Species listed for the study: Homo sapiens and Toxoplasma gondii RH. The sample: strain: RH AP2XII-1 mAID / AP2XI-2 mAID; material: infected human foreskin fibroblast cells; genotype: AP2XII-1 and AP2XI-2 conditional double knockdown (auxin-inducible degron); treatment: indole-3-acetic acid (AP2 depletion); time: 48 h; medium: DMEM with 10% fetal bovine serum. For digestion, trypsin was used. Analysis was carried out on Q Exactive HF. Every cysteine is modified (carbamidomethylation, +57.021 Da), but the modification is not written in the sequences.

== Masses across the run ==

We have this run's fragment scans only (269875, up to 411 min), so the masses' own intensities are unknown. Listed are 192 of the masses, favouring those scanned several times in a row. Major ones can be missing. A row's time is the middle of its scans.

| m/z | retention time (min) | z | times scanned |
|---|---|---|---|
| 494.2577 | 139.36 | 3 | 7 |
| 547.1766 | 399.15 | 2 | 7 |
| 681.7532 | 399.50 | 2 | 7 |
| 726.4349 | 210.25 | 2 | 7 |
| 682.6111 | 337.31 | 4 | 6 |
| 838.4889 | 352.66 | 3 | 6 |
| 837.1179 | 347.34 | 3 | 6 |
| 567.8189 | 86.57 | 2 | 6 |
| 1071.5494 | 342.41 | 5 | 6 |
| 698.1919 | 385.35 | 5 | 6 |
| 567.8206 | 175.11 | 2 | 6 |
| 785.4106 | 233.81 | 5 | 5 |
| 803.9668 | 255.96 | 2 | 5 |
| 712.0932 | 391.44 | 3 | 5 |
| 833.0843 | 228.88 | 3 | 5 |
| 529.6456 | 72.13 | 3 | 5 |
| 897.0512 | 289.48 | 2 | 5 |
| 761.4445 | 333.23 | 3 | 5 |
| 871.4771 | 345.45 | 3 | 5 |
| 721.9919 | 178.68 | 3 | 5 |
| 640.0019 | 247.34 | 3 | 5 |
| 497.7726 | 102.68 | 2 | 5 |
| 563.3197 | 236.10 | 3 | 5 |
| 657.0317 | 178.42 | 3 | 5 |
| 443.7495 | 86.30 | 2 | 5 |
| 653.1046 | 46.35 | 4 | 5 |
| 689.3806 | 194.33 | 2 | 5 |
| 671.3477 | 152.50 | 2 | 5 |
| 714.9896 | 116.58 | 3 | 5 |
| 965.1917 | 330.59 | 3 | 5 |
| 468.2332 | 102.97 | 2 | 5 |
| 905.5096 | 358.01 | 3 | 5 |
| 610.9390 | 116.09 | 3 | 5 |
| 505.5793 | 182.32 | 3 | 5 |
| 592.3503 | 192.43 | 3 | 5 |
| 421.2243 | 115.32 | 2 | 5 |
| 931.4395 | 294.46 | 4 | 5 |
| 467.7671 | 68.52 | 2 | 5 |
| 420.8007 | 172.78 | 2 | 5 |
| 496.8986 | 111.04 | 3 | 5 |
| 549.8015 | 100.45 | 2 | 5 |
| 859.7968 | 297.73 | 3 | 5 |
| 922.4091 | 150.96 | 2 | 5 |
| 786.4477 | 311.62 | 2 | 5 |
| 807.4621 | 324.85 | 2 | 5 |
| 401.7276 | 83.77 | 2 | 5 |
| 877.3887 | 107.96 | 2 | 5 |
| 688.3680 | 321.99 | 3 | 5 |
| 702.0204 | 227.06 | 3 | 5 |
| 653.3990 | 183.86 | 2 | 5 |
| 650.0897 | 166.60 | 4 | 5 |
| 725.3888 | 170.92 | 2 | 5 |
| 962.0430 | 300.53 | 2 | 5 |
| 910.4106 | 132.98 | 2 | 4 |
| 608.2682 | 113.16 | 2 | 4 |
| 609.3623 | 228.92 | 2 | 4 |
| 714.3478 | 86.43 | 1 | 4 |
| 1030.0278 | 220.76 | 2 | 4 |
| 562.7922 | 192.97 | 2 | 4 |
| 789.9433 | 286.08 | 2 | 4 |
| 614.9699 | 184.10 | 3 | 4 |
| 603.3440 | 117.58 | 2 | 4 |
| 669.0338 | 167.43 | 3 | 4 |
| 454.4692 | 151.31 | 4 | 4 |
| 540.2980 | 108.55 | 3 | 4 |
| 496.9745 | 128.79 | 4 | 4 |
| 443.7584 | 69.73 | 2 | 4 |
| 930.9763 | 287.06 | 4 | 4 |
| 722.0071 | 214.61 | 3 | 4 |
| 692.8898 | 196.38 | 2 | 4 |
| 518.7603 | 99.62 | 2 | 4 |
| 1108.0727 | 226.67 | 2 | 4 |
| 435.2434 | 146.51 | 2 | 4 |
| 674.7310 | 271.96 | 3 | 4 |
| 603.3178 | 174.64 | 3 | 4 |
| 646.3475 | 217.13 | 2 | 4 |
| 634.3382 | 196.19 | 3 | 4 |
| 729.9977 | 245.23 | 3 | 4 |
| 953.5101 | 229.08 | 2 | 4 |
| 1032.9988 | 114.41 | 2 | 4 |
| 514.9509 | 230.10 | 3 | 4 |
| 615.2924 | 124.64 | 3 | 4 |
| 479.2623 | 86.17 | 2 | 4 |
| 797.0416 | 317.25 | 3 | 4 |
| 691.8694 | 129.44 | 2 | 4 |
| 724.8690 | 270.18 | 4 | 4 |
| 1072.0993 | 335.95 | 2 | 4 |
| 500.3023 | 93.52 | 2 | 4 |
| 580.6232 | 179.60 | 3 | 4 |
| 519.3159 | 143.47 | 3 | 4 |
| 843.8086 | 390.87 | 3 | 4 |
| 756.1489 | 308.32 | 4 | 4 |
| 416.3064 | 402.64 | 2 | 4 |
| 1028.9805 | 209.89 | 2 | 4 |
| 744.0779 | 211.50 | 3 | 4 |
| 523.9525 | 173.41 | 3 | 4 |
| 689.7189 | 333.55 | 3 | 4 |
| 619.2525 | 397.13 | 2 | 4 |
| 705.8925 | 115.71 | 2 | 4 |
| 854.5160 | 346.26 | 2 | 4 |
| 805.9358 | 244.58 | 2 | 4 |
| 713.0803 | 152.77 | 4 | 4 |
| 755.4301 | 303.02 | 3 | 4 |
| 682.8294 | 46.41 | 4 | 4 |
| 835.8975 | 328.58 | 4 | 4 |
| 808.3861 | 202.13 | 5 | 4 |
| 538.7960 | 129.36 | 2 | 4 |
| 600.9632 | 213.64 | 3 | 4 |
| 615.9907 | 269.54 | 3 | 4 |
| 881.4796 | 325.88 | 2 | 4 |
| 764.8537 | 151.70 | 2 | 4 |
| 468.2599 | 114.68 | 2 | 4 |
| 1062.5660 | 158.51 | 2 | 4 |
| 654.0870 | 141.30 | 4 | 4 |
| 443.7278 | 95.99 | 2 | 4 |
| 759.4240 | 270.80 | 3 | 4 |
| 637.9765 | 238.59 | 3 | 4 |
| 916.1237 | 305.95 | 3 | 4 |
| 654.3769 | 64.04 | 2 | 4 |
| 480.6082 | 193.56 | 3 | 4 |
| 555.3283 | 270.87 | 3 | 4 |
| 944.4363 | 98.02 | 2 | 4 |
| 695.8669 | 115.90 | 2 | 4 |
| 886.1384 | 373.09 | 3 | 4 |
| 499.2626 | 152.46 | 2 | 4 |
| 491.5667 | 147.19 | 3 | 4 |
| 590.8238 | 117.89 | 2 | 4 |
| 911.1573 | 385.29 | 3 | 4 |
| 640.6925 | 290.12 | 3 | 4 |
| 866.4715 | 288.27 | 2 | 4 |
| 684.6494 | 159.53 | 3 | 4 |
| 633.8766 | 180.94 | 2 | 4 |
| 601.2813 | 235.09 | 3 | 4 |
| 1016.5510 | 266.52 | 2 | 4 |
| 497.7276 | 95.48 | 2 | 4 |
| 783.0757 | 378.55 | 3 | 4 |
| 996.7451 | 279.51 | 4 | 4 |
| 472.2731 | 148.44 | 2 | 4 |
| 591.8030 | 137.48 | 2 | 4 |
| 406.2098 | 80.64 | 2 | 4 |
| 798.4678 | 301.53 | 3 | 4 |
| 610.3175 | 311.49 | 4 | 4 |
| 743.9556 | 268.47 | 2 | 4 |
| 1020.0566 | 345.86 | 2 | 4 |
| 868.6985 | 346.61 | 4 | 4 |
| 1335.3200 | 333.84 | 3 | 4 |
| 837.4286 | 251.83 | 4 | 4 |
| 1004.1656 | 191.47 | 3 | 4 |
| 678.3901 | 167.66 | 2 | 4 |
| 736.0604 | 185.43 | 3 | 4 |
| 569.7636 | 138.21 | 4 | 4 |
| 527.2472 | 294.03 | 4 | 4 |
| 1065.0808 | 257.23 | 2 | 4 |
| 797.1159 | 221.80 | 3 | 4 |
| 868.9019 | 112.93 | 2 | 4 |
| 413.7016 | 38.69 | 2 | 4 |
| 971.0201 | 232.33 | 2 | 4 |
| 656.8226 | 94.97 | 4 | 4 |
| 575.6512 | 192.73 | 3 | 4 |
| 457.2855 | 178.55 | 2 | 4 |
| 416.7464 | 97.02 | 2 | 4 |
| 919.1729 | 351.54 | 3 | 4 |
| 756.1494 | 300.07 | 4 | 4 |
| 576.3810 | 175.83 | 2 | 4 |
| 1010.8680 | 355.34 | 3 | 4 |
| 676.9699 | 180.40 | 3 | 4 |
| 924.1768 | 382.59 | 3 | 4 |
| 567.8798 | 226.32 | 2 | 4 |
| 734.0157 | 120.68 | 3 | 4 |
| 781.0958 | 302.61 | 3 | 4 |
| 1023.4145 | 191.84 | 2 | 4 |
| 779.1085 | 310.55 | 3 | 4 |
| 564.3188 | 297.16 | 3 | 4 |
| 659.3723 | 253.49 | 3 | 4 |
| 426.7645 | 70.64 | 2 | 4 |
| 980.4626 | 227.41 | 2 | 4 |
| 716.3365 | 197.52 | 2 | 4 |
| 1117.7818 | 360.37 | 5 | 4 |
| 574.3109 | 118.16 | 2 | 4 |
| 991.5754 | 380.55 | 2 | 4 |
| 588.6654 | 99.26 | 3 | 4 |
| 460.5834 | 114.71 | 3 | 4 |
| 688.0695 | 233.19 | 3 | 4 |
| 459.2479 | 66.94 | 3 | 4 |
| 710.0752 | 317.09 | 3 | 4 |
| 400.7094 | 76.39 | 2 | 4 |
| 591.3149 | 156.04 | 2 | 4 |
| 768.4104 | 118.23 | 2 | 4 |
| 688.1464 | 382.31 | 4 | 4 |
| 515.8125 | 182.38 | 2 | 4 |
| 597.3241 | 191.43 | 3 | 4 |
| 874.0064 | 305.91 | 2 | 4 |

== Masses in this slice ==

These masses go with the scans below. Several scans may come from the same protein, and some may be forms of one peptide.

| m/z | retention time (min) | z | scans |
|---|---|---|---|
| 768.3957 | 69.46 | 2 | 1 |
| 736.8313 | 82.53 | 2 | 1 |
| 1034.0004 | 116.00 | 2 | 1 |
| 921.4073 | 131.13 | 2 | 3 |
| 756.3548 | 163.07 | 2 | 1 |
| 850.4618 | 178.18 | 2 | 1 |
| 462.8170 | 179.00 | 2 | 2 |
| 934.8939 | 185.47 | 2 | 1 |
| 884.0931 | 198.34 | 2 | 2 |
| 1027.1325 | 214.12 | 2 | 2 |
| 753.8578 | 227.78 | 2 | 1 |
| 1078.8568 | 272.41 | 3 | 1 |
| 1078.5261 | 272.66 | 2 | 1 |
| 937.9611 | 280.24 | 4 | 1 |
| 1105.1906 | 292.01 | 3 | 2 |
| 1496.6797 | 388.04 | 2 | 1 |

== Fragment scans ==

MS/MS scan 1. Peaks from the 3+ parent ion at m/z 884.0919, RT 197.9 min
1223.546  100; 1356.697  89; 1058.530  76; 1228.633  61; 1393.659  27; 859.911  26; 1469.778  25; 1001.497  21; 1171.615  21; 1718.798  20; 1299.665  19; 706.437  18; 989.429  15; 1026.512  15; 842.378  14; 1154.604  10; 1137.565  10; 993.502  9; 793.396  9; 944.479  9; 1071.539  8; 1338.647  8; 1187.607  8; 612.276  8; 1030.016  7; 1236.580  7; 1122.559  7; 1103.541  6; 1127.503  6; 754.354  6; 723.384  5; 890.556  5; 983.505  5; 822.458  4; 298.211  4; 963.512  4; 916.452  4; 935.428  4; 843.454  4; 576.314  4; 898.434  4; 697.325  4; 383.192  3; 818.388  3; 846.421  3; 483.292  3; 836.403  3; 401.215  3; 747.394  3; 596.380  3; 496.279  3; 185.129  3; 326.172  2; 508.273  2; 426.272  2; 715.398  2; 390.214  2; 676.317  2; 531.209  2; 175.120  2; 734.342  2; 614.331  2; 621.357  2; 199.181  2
Proposed peptide: EDTGQLSSLPLDGLPHFSSSGEGYR at M+1 [good]
Source protein: Uncharacterized protein (TGVEG_309190, V4ZHW7, Toxoplasma gondii)
Fragment ions:
y_1 175.120
internal PLD 326.172
internal PLDG 383.192
internal PLDGL 496.279
b_5 531.209
y_11^2 612.276
y_13^2 697.325
y_8 842.378
y_16^2 859.911
y_17^2 916.452
y_9 989.429
y_11 1223.546
y_13 1393.659
y_16 1718.798

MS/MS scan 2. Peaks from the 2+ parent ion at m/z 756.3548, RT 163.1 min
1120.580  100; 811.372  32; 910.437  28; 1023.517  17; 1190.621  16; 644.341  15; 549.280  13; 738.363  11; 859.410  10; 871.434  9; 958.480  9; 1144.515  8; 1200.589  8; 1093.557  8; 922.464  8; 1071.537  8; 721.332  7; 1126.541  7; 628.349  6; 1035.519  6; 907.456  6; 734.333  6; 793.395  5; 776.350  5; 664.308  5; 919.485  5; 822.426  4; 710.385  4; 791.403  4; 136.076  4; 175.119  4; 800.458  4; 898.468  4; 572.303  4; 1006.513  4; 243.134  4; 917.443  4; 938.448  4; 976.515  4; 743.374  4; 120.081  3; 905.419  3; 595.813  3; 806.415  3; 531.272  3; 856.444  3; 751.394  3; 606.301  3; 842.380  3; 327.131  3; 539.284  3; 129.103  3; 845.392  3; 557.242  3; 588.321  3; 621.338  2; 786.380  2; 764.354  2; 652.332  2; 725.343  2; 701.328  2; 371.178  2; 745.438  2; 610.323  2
Proposed peptide: GSSCPLVFDWSTR [firm]
Source protein: Uncharacterized protein (BN1205_090790, A0A125YJX6, Toxoplasma gondii)
Fragment ions:
F immonium 120.081
y_1 175.119
y_4-H2O 531.272
y_4 549.280
y_5 664.308
b_7 701.328
y_6 811.372
y_7 910.437
y_8-NH3 1006.513
y_8 1023.517
y_9 1120.580

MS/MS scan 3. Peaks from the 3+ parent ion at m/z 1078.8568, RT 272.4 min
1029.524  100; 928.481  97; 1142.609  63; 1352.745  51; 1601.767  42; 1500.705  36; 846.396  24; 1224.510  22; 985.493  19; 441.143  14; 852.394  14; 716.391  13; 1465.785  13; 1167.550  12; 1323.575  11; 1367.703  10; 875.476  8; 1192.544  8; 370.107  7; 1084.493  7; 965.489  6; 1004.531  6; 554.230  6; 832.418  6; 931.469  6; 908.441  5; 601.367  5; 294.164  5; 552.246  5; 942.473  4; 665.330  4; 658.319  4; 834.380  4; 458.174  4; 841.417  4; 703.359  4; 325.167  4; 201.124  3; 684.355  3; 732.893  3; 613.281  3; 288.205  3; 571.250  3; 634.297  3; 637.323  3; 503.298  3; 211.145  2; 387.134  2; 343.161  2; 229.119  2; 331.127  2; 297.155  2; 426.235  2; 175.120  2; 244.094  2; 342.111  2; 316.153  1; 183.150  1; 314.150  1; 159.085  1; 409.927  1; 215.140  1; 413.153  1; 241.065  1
Proposed peptide: DISDQVADDLHLGEDEEPLITPDDIAEIR at M+1 [good]
Source protein: Uncharacterized protein (TGVEG_309190, V4ZHW7, Toxoplasma gondii)
Fragment ions:
y_1 175.120
internal PL-CO 183.150
a_2 201.124
internal PL 211.145
internal IT 215.140
b_2 229.119
internal DQ 244.094
y_2 288.205
b_3 316.153
internal SDQ 331.127
internal DQV 343.161
y_5 601.367
y_6 716.391
y_13-NH3^2 732.893
y_8 928.481
y_9 1029.524
y_10 1142.609
y_12 1352.745

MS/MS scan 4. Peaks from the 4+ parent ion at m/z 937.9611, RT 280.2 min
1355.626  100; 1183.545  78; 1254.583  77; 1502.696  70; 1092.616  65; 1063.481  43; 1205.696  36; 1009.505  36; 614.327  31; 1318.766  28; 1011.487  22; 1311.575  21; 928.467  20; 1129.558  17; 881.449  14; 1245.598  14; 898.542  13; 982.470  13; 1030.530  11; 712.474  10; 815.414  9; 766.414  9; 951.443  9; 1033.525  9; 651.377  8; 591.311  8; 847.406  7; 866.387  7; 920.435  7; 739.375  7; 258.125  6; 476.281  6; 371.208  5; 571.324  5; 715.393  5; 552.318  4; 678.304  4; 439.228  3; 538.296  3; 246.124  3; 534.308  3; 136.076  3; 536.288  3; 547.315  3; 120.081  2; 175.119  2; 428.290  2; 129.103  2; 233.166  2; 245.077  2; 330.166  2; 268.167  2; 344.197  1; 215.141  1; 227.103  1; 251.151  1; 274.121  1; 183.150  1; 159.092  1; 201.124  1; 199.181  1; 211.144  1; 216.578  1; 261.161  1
Proposed peptide: LHSTIVDEDGDEYSTSAYESMVLLGHADTPLLLR at M+1 [good]
Source protein: Uncharacterized protein (BN1205_090790, A0A125YJX6, Toxoplasma gondii)
Fragment ions:
Y immonium 136.076
y_1 175.119
b_2 251.151
b_4 439.228
b_5-H2O 534.308
y_10-NH3^2 538.296
b_5 552.318
b_6 651.377
y_6 712.474
b_7 766.414
b_16-H2O^2 866.387
y_8 898.542
y_10 1092.616
y_11 1205.696
b_12 1311.575
y_12 1318.766

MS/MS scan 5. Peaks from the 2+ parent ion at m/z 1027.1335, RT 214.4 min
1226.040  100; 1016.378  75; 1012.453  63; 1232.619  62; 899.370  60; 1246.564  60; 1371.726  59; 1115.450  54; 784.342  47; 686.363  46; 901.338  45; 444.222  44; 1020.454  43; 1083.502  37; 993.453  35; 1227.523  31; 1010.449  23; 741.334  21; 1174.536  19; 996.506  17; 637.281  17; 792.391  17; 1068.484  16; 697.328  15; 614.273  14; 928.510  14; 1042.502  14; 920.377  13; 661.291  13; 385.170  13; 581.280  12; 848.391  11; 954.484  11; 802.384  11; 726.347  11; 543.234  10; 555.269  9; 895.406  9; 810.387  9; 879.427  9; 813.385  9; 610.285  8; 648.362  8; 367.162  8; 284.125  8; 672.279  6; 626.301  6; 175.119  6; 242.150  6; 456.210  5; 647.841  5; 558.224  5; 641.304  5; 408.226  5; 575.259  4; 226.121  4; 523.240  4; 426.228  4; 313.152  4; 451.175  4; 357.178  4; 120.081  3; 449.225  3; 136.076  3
Proposed peptide: none found

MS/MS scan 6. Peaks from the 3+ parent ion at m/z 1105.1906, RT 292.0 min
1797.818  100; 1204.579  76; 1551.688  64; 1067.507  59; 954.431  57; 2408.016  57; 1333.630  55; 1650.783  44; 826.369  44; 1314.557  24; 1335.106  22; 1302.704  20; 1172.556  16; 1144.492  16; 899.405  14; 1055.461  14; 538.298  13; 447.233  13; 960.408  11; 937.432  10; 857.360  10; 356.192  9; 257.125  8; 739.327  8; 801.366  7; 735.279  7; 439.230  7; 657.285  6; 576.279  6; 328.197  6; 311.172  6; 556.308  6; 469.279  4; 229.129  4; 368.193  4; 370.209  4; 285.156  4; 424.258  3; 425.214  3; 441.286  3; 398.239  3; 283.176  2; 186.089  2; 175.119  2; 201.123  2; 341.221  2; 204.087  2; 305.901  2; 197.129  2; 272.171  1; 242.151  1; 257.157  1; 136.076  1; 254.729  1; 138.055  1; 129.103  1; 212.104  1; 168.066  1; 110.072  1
Proposed peptide: none found

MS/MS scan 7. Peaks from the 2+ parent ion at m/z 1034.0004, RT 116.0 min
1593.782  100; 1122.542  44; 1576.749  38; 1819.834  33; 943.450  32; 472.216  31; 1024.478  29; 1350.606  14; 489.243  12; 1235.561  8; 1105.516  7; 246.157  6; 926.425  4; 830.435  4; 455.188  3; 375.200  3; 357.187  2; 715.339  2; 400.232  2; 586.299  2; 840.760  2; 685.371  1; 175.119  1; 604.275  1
Proposed peptide: FQNTLLGTSGWNQESGTAR [good]
Source protein: Uncharacterized protein (BN1205_090790, A0A125YJX6, Toxoplasma gondii)
Fragment ions:
y_1 175.119
y_2 246.157
b_5-H2O 586.299
y_13 1350.606
b_14 1576.749

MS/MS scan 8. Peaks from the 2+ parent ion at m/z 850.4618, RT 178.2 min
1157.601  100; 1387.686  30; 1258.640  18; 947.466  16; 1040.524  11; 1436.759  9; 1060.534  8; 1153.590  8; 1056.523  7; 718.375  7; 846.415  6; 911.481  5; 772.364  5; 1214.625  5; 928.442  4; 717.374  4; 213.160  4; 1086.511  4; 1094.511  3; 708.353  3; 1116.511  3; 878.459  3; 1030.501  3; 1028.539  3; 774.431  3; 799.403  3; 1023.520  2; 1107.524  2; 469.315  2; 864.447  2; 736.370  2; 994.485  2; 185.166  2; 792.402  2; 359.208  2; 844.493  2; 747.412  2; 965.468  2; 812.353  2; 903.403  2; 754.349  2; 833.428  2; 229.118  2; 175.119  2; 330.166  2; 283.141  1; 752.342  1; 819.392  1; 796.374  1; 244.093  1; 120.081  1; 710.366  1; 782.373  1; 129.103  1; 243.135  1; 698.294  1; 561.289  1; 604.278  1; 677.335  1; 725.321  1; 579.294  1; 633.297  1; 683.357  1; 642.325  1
Proposed peptide: VLVETPLTEMNLPSR at M+1 [firm]
Source protein: Uncharacterized protein (BN1205_090790, A0A125YJX6, Toxoplasma gondii)
Fragment ions:
y_1 175.119
a_2 185.166
b_2 213.160
internal VE 229.118
internal VET 330.166
y_3 359.208
y_6 717.374
y_6 isotope 718.375
y_7 846.415
y_8 947.466
y_9 1060.534
y_10 1157.601
y_11 1258.640
y_12 1387.686

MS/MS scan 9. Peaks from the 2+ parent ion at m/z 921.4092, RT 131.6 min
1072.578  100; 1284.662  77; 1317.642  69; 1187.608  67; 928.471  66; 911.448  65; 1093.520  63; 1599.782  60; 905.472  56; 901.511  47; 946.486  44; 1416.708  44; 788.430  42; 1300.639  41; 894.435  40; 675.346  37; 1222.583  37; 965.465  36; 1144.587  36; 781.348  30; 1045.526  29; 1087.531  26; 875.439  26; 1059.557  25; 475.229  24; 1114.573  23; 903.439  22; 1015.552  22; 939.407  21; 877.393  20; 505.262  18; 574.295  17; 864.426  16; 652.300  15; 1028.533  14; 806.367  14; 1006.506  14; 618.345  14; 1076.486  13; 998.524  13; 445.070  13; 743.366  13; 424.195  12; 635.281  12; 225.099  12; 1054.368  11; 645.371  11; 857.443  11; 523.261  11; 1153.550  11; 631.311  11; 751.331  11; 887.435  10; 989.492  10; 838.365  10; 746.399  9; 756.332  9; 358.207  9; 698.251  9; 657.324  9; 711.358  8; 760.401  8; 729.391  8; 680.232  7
Proposed peptide: ASATHPSEGEADPSCGIR [tentative]
Source protein: Xrn1 N-terminal domain-containing protein (BN1205_011480, A0A0F7UVK2, Toxoplasma gondii), if the peptide is right
Fragment ions:
y_4 505.262
b_7 652.300
y_14^2 756.332
b_8 781.348
b_9 838.365
y_17-NH3^2 877.393
Further peaks fit a co-eluting peptide: HSQAVEELAEQLEQTK (2+), giving b_2 225.099, b_4 424.195, b_5 523.261, y_5 618.345, b_8 894.435, y_8 946.486, b_9 965.465

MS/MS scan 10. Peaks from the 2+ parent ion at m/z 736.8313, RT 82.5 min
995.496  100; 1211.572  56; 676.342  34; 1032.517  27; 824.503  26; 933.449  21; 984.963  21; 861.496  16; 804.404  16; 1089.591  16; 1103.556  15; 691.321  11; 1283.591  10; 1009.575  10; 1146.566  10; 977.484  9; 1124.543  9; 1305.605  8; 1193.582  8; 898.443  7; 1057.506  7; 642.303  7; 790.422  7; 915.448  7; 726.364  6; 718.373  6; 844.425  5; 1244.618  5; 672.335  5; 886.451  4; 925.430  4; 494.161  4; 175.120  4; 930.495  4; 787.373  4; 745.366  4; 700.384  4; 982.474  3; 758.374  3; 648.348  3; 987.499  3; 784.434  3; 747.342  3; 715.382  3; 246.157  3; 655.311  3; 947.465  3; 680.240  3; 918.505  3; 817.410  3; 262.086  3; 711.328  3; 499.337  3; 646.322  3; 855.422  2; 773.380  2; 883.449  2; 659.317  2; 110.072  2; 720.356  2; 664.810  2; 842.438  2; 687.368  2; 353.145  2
Proposed peptide: TCSEPYSSSLWR [firm]
Source protein: Uncharacterized protein (BN1205_090790, A0A125YJX6, Toxoplasma gondii)
Fragment ions:
y_1 175.120
b_2 262.086
y_5 648.348
y_7 898.443
y_8-H2O 977.484
y_8 995.496
y_9 1124.543
y_10 1211.572
Further peaks fit a co-eluting peptide: APDSAVELGCLDAR (2+), giving y_2 246.157, y_6 691.321, y_7 804.404, y_8 933.449, y_9 1032.517, y_10 1103.556, y_12 1305.605

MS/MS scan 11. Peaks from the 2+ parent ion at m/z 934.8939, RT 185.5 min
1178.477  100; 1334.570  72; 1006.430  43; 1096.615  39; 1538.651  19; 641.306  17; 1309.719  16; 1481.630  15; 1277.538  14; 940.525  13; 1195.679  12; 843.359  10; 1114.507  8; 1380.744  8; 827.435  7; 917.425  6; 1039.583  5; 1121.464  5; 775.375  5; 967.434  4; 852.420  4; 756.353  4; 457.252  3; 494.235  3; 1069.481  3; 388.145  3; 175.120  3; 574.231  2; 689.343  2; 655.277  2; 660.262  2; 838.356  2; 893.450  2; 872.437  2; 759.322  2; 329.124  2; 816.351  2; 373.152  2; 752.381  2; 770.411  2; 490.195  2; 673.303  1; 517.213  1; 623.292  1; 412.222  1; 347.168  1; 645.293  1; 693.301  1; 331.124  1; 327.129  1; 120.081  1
Proposed peptide: SDQGFGVGDYSDFFGDR [firm]
Source protein: Uncharacterized protein (BN1205_090790, A0A125YJX6, Toxoplasma gondii)
Fragment ions:
F immonium 120.081
y_1 175.120
b_3 331.124
y_3 347.168
b_4 388.145
y_4 494.235
b_5-H2O 517.213
b_6-H2O 574.231
y_5-H2O 623.292
y_5 641.306
b_7-H2O 673.303
y_7 843.359
y_8 1006.430
y_9 1121.464
y_10 1178.477
y_11 1277.538
y_12 1334.570
y_13 1481.630
y_14 1538.651

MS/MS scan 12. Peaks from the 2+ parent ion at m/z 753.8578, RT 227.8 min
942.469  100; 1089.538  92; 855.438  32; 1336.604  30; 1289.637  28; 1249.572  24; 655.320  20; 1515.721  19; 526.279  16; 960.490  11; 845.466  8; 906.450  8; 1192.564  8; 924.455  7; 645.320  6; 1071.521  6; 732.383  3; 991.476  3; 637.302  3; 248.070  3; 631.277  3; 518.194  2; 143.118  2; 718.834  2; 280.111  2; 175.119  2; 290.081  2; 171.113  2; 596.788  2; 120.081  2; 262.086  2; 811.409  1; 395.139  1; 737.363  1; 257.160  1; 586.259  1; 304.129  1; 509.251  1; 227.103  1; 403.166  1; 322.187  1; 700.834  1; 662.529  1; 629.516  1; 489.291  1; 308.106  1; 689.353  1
Proposed peptide: GLSCFSTVEGFFR [firm]
Source protein: Eukaryotic translation initiation factor 4E,putative (BN1205_100160, B6K9H1, Toxoplasma gondii)
Fragment ions:
F immonium 120.081
a_2 143.118
b_2 171.113
y_1 175.119
internal SC 248.070
internal CF-CO 280.111
internal CF 308.106
y_2 322.187
internal SCF 395.139
y_4-NH3 509.251
y_4 526.279
y_5 655.320
y_6-NH3 737.363
y_7 855.438
y_8-H2O 924.455
y_8 942.469
y_9-H2O 1071.521
y_9 1089.538
y_10 1249.572
y_11 1336.604
Further peaks fit a co-eluting peptide: CELDLLPEPTMDLNEWKR (3+), giving b_2 290.081, b_3 403.166, y_3 489.291, b_4 518.194, b_5 631.277, y_5 732.383, y_6 845.466, y_7 960.490, y_10 1289.637, y_12 1515.721

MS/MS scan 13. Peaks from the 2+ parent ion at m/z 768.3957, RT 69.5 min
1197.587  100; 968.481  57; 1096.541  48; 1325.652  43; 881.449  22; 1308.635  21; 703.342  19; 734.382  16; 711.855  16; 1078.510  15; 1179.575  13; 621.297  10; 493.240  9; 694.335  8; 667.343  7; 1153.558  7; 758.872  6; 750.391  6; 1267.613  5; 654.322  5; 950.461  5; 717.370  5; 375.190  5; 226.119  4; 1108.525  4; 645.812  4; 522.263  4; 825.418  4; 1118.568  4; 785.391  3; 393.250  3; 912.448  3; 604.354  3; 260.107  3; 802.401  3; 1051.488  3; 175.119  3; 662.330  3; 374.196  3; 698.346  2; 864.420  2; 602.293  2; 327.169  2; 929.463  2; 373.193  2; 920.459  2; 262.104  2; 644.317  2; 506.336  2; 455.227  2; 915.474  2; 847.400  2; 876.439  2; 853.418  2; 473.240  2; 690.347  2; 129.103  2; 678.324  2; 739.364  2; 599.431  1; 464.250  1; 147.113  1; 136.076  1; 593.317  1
Proposed peptide: LPQTQSFLQSSGSR [firm]
Source protein: Uncharacterized protein (BN1205_090790, A0A125YJX6, Toxoplasma gondii)
Fragment ions:
y_1 175.119
internal PQ 226.119
internal PQT 327.169
internal PQTQ 455.227
y_5 493.240
y_6 621.297
y_12-H2O^2 654.322
y_13-NH3^2 703.342
y_13^2 711.855
y_7 734.382
b_7-NH3 785.391
y_8-NH3 864.420
y_8 881.449
y_9 968.481
y_10 1096.541
y_11-H2O 1179.575
y_11 1197.587
y_12 1325.652

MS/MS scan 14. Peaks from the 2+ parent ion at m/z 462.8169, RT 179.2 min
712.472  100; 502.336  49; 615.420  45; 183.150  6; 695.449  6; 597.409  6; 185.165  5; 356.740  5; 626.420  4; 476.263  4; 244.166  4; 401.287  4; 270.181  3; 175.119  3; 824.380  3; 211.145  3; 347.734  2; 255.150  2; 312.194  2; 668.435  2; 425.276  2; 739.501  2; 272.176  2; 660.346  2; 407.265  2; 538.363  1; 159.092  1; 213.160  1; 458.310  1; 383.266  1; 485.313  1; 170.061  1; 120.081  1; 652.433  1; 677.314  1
Proposed peptide: VLPLTLLR [firm]
Source protein: U6 snRNA-associated Sm-like protein LSm4 (LSM4, A0A125YMX4, Toxoplasma gondii)
Fragment ions:
y_1 175.119
internal LP-CO 183.150
a_2 185.165
internal LP 211.145
b_2 213.160
internal PLT 312.194
y_6-H2O^2 347.734
y_6^2 356.740
y_3 401.287
internal LPLT 425.276
y_4-NH3 485.313
y_4 502.336
internal PLTLL 538.363
y_5-H2O 597.409
y_5 615.420
y_6-NH3 695.449
y_6 712.472

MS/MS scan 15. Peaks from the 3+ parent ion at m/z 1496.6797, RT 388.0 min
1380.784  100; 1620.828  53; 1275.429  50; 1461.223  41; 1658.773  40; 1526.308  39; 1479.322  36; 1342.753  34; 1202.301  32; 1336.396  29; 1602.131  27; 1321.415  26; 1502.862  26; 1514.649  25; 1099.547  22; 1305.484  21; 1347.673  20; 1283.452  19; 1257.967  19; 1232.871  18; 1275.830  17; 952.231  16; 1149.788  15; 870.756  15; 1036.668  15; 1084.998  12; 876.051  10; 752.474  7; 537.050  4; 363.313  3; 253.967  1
Proposed peptide: not identified

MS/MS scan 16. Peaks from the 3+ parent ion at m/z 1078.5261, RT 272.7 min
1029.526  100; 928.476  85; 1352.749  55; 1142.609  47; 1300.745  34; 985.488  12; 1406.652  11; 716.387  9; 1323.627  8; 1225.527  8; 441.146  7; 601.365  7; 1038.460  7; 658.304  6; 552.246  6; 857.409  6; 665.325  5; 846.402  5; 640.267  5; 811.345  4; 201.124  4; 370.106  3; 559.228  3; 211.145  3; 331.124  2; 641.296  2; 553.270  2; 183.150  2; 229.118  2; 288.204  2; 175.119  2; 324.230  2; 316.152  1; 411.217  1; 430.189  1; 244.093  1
Proposed peptide: DISDQVADDLHLGEDEEPLITPDDIAEIR [good]
Source protein: Uncharacterized protein (TGVEG_309190, V4ZHW7, Toxoplasma gondii)
Fragment ions:
y_1 175.119
internal PL-CO 183.150
a_2 201.124
internal PL 211.145
b_2 229.118
internal DQ 244.093
y_2 288.204
b_3 316.152
internal PLI 324.230
internal SDQ 331.124
b_5 559.228
y_5 601.365
b_6 658.304
y_6 716.387
y_8 928.476
y_9 1029.526
y_10 1142.609
y_12 1352.749

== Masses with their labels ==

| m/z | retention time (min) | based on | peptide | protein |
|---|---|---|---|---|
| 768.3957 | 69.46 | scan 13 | LPQTQSFLQSSGSR | Uncharacterized protein (A0A125YJX6) |
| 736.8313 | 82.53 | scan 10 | TCSEPYSSSLWR | Uncharacterized protein (A0A125YJX6) |
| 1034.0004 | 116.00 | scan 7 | FQNTLLGTSGWNQESGTAR | Uncharacterized protein (A0A125YJX6) |
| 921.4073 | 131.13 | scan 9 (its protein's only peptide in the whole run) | ASATHPSEGEADPSCGIR (only a guess) | Xrn1 N-terminal domain-containing protein (A0A0F7UVK2), if the peptide is right (rests on one peptide) |
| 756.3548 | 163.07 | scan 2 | GSSCPLVFDWSTR | Uncharacterized protein (A0A125YJX6) |
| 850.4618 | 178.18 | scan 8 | VLVETPLTEMNLPSR at M+1 | Uncharacterized protein (A0A125YJX6) |
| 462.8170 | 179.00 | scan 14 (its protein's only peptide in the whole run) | VLPLTLLR | LSM4 (rests on one peptide) |
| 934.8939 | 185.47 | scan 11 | SDQGFGVGDYSDFFGDR | Uncharacterized protein (A0A125YJX6) |
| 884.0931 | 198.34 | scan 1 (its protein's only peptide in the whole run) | EDTGQLSSLPLDGLPHFSSSGEGYR at M+1 | Uncharacterized protein (V4ZHW7) (rests on one peptide) |
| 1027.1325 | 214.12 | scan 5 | no label | - |
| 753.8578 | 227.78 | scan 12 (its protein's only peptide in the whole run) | GLSCFSTVEGFFR | Eukaryotic translation initiation factor 4E,putative (B6K9H1) (rests on one peptide) |
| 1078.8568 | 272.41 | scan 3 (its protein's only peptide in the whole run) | DISDQVADDLHLGEDEEPLITPDDIAEIR at M+1 | Uncharacterized protein (V4ZHW7) (rests on one peptide) |
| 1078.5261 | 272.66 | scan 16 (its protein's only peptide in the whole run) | DISDQVADDLHLGEDEEPLITPDDIAEIR | Uncharacterized protein (V4ZHW7) (rests on one peptide) |
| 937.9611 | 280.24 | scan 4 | LHSTIVDEDGDEYSTSAYESMVLLGHADTPLLLR at M+1 | Uncharacterized protein (A0A125YJX6) |
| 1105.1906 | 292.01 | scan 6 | no label | - |
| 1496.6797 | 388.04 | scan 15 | no label | - |

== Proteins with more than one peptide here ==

- Scans 1, 3 and 16: 2 peptides of Uncharacterized protein (TGVEG_309190, V4ZHW7, Toxoplasma gondii). These scans cover residues 254-282 and 724-748 of its 822 residues.
- Scans 2, 4, 7, 8, 10, 11 and 13: 7 peptides of Uncharacterized protein (BN1205_090790, A0A125YJX6, Toxoplasma gondii). These scans cover residues 252-285, 384-395, 571-583, 606-620, 801-814, 1098-1114 and 1122-1140 of its 1239 residues.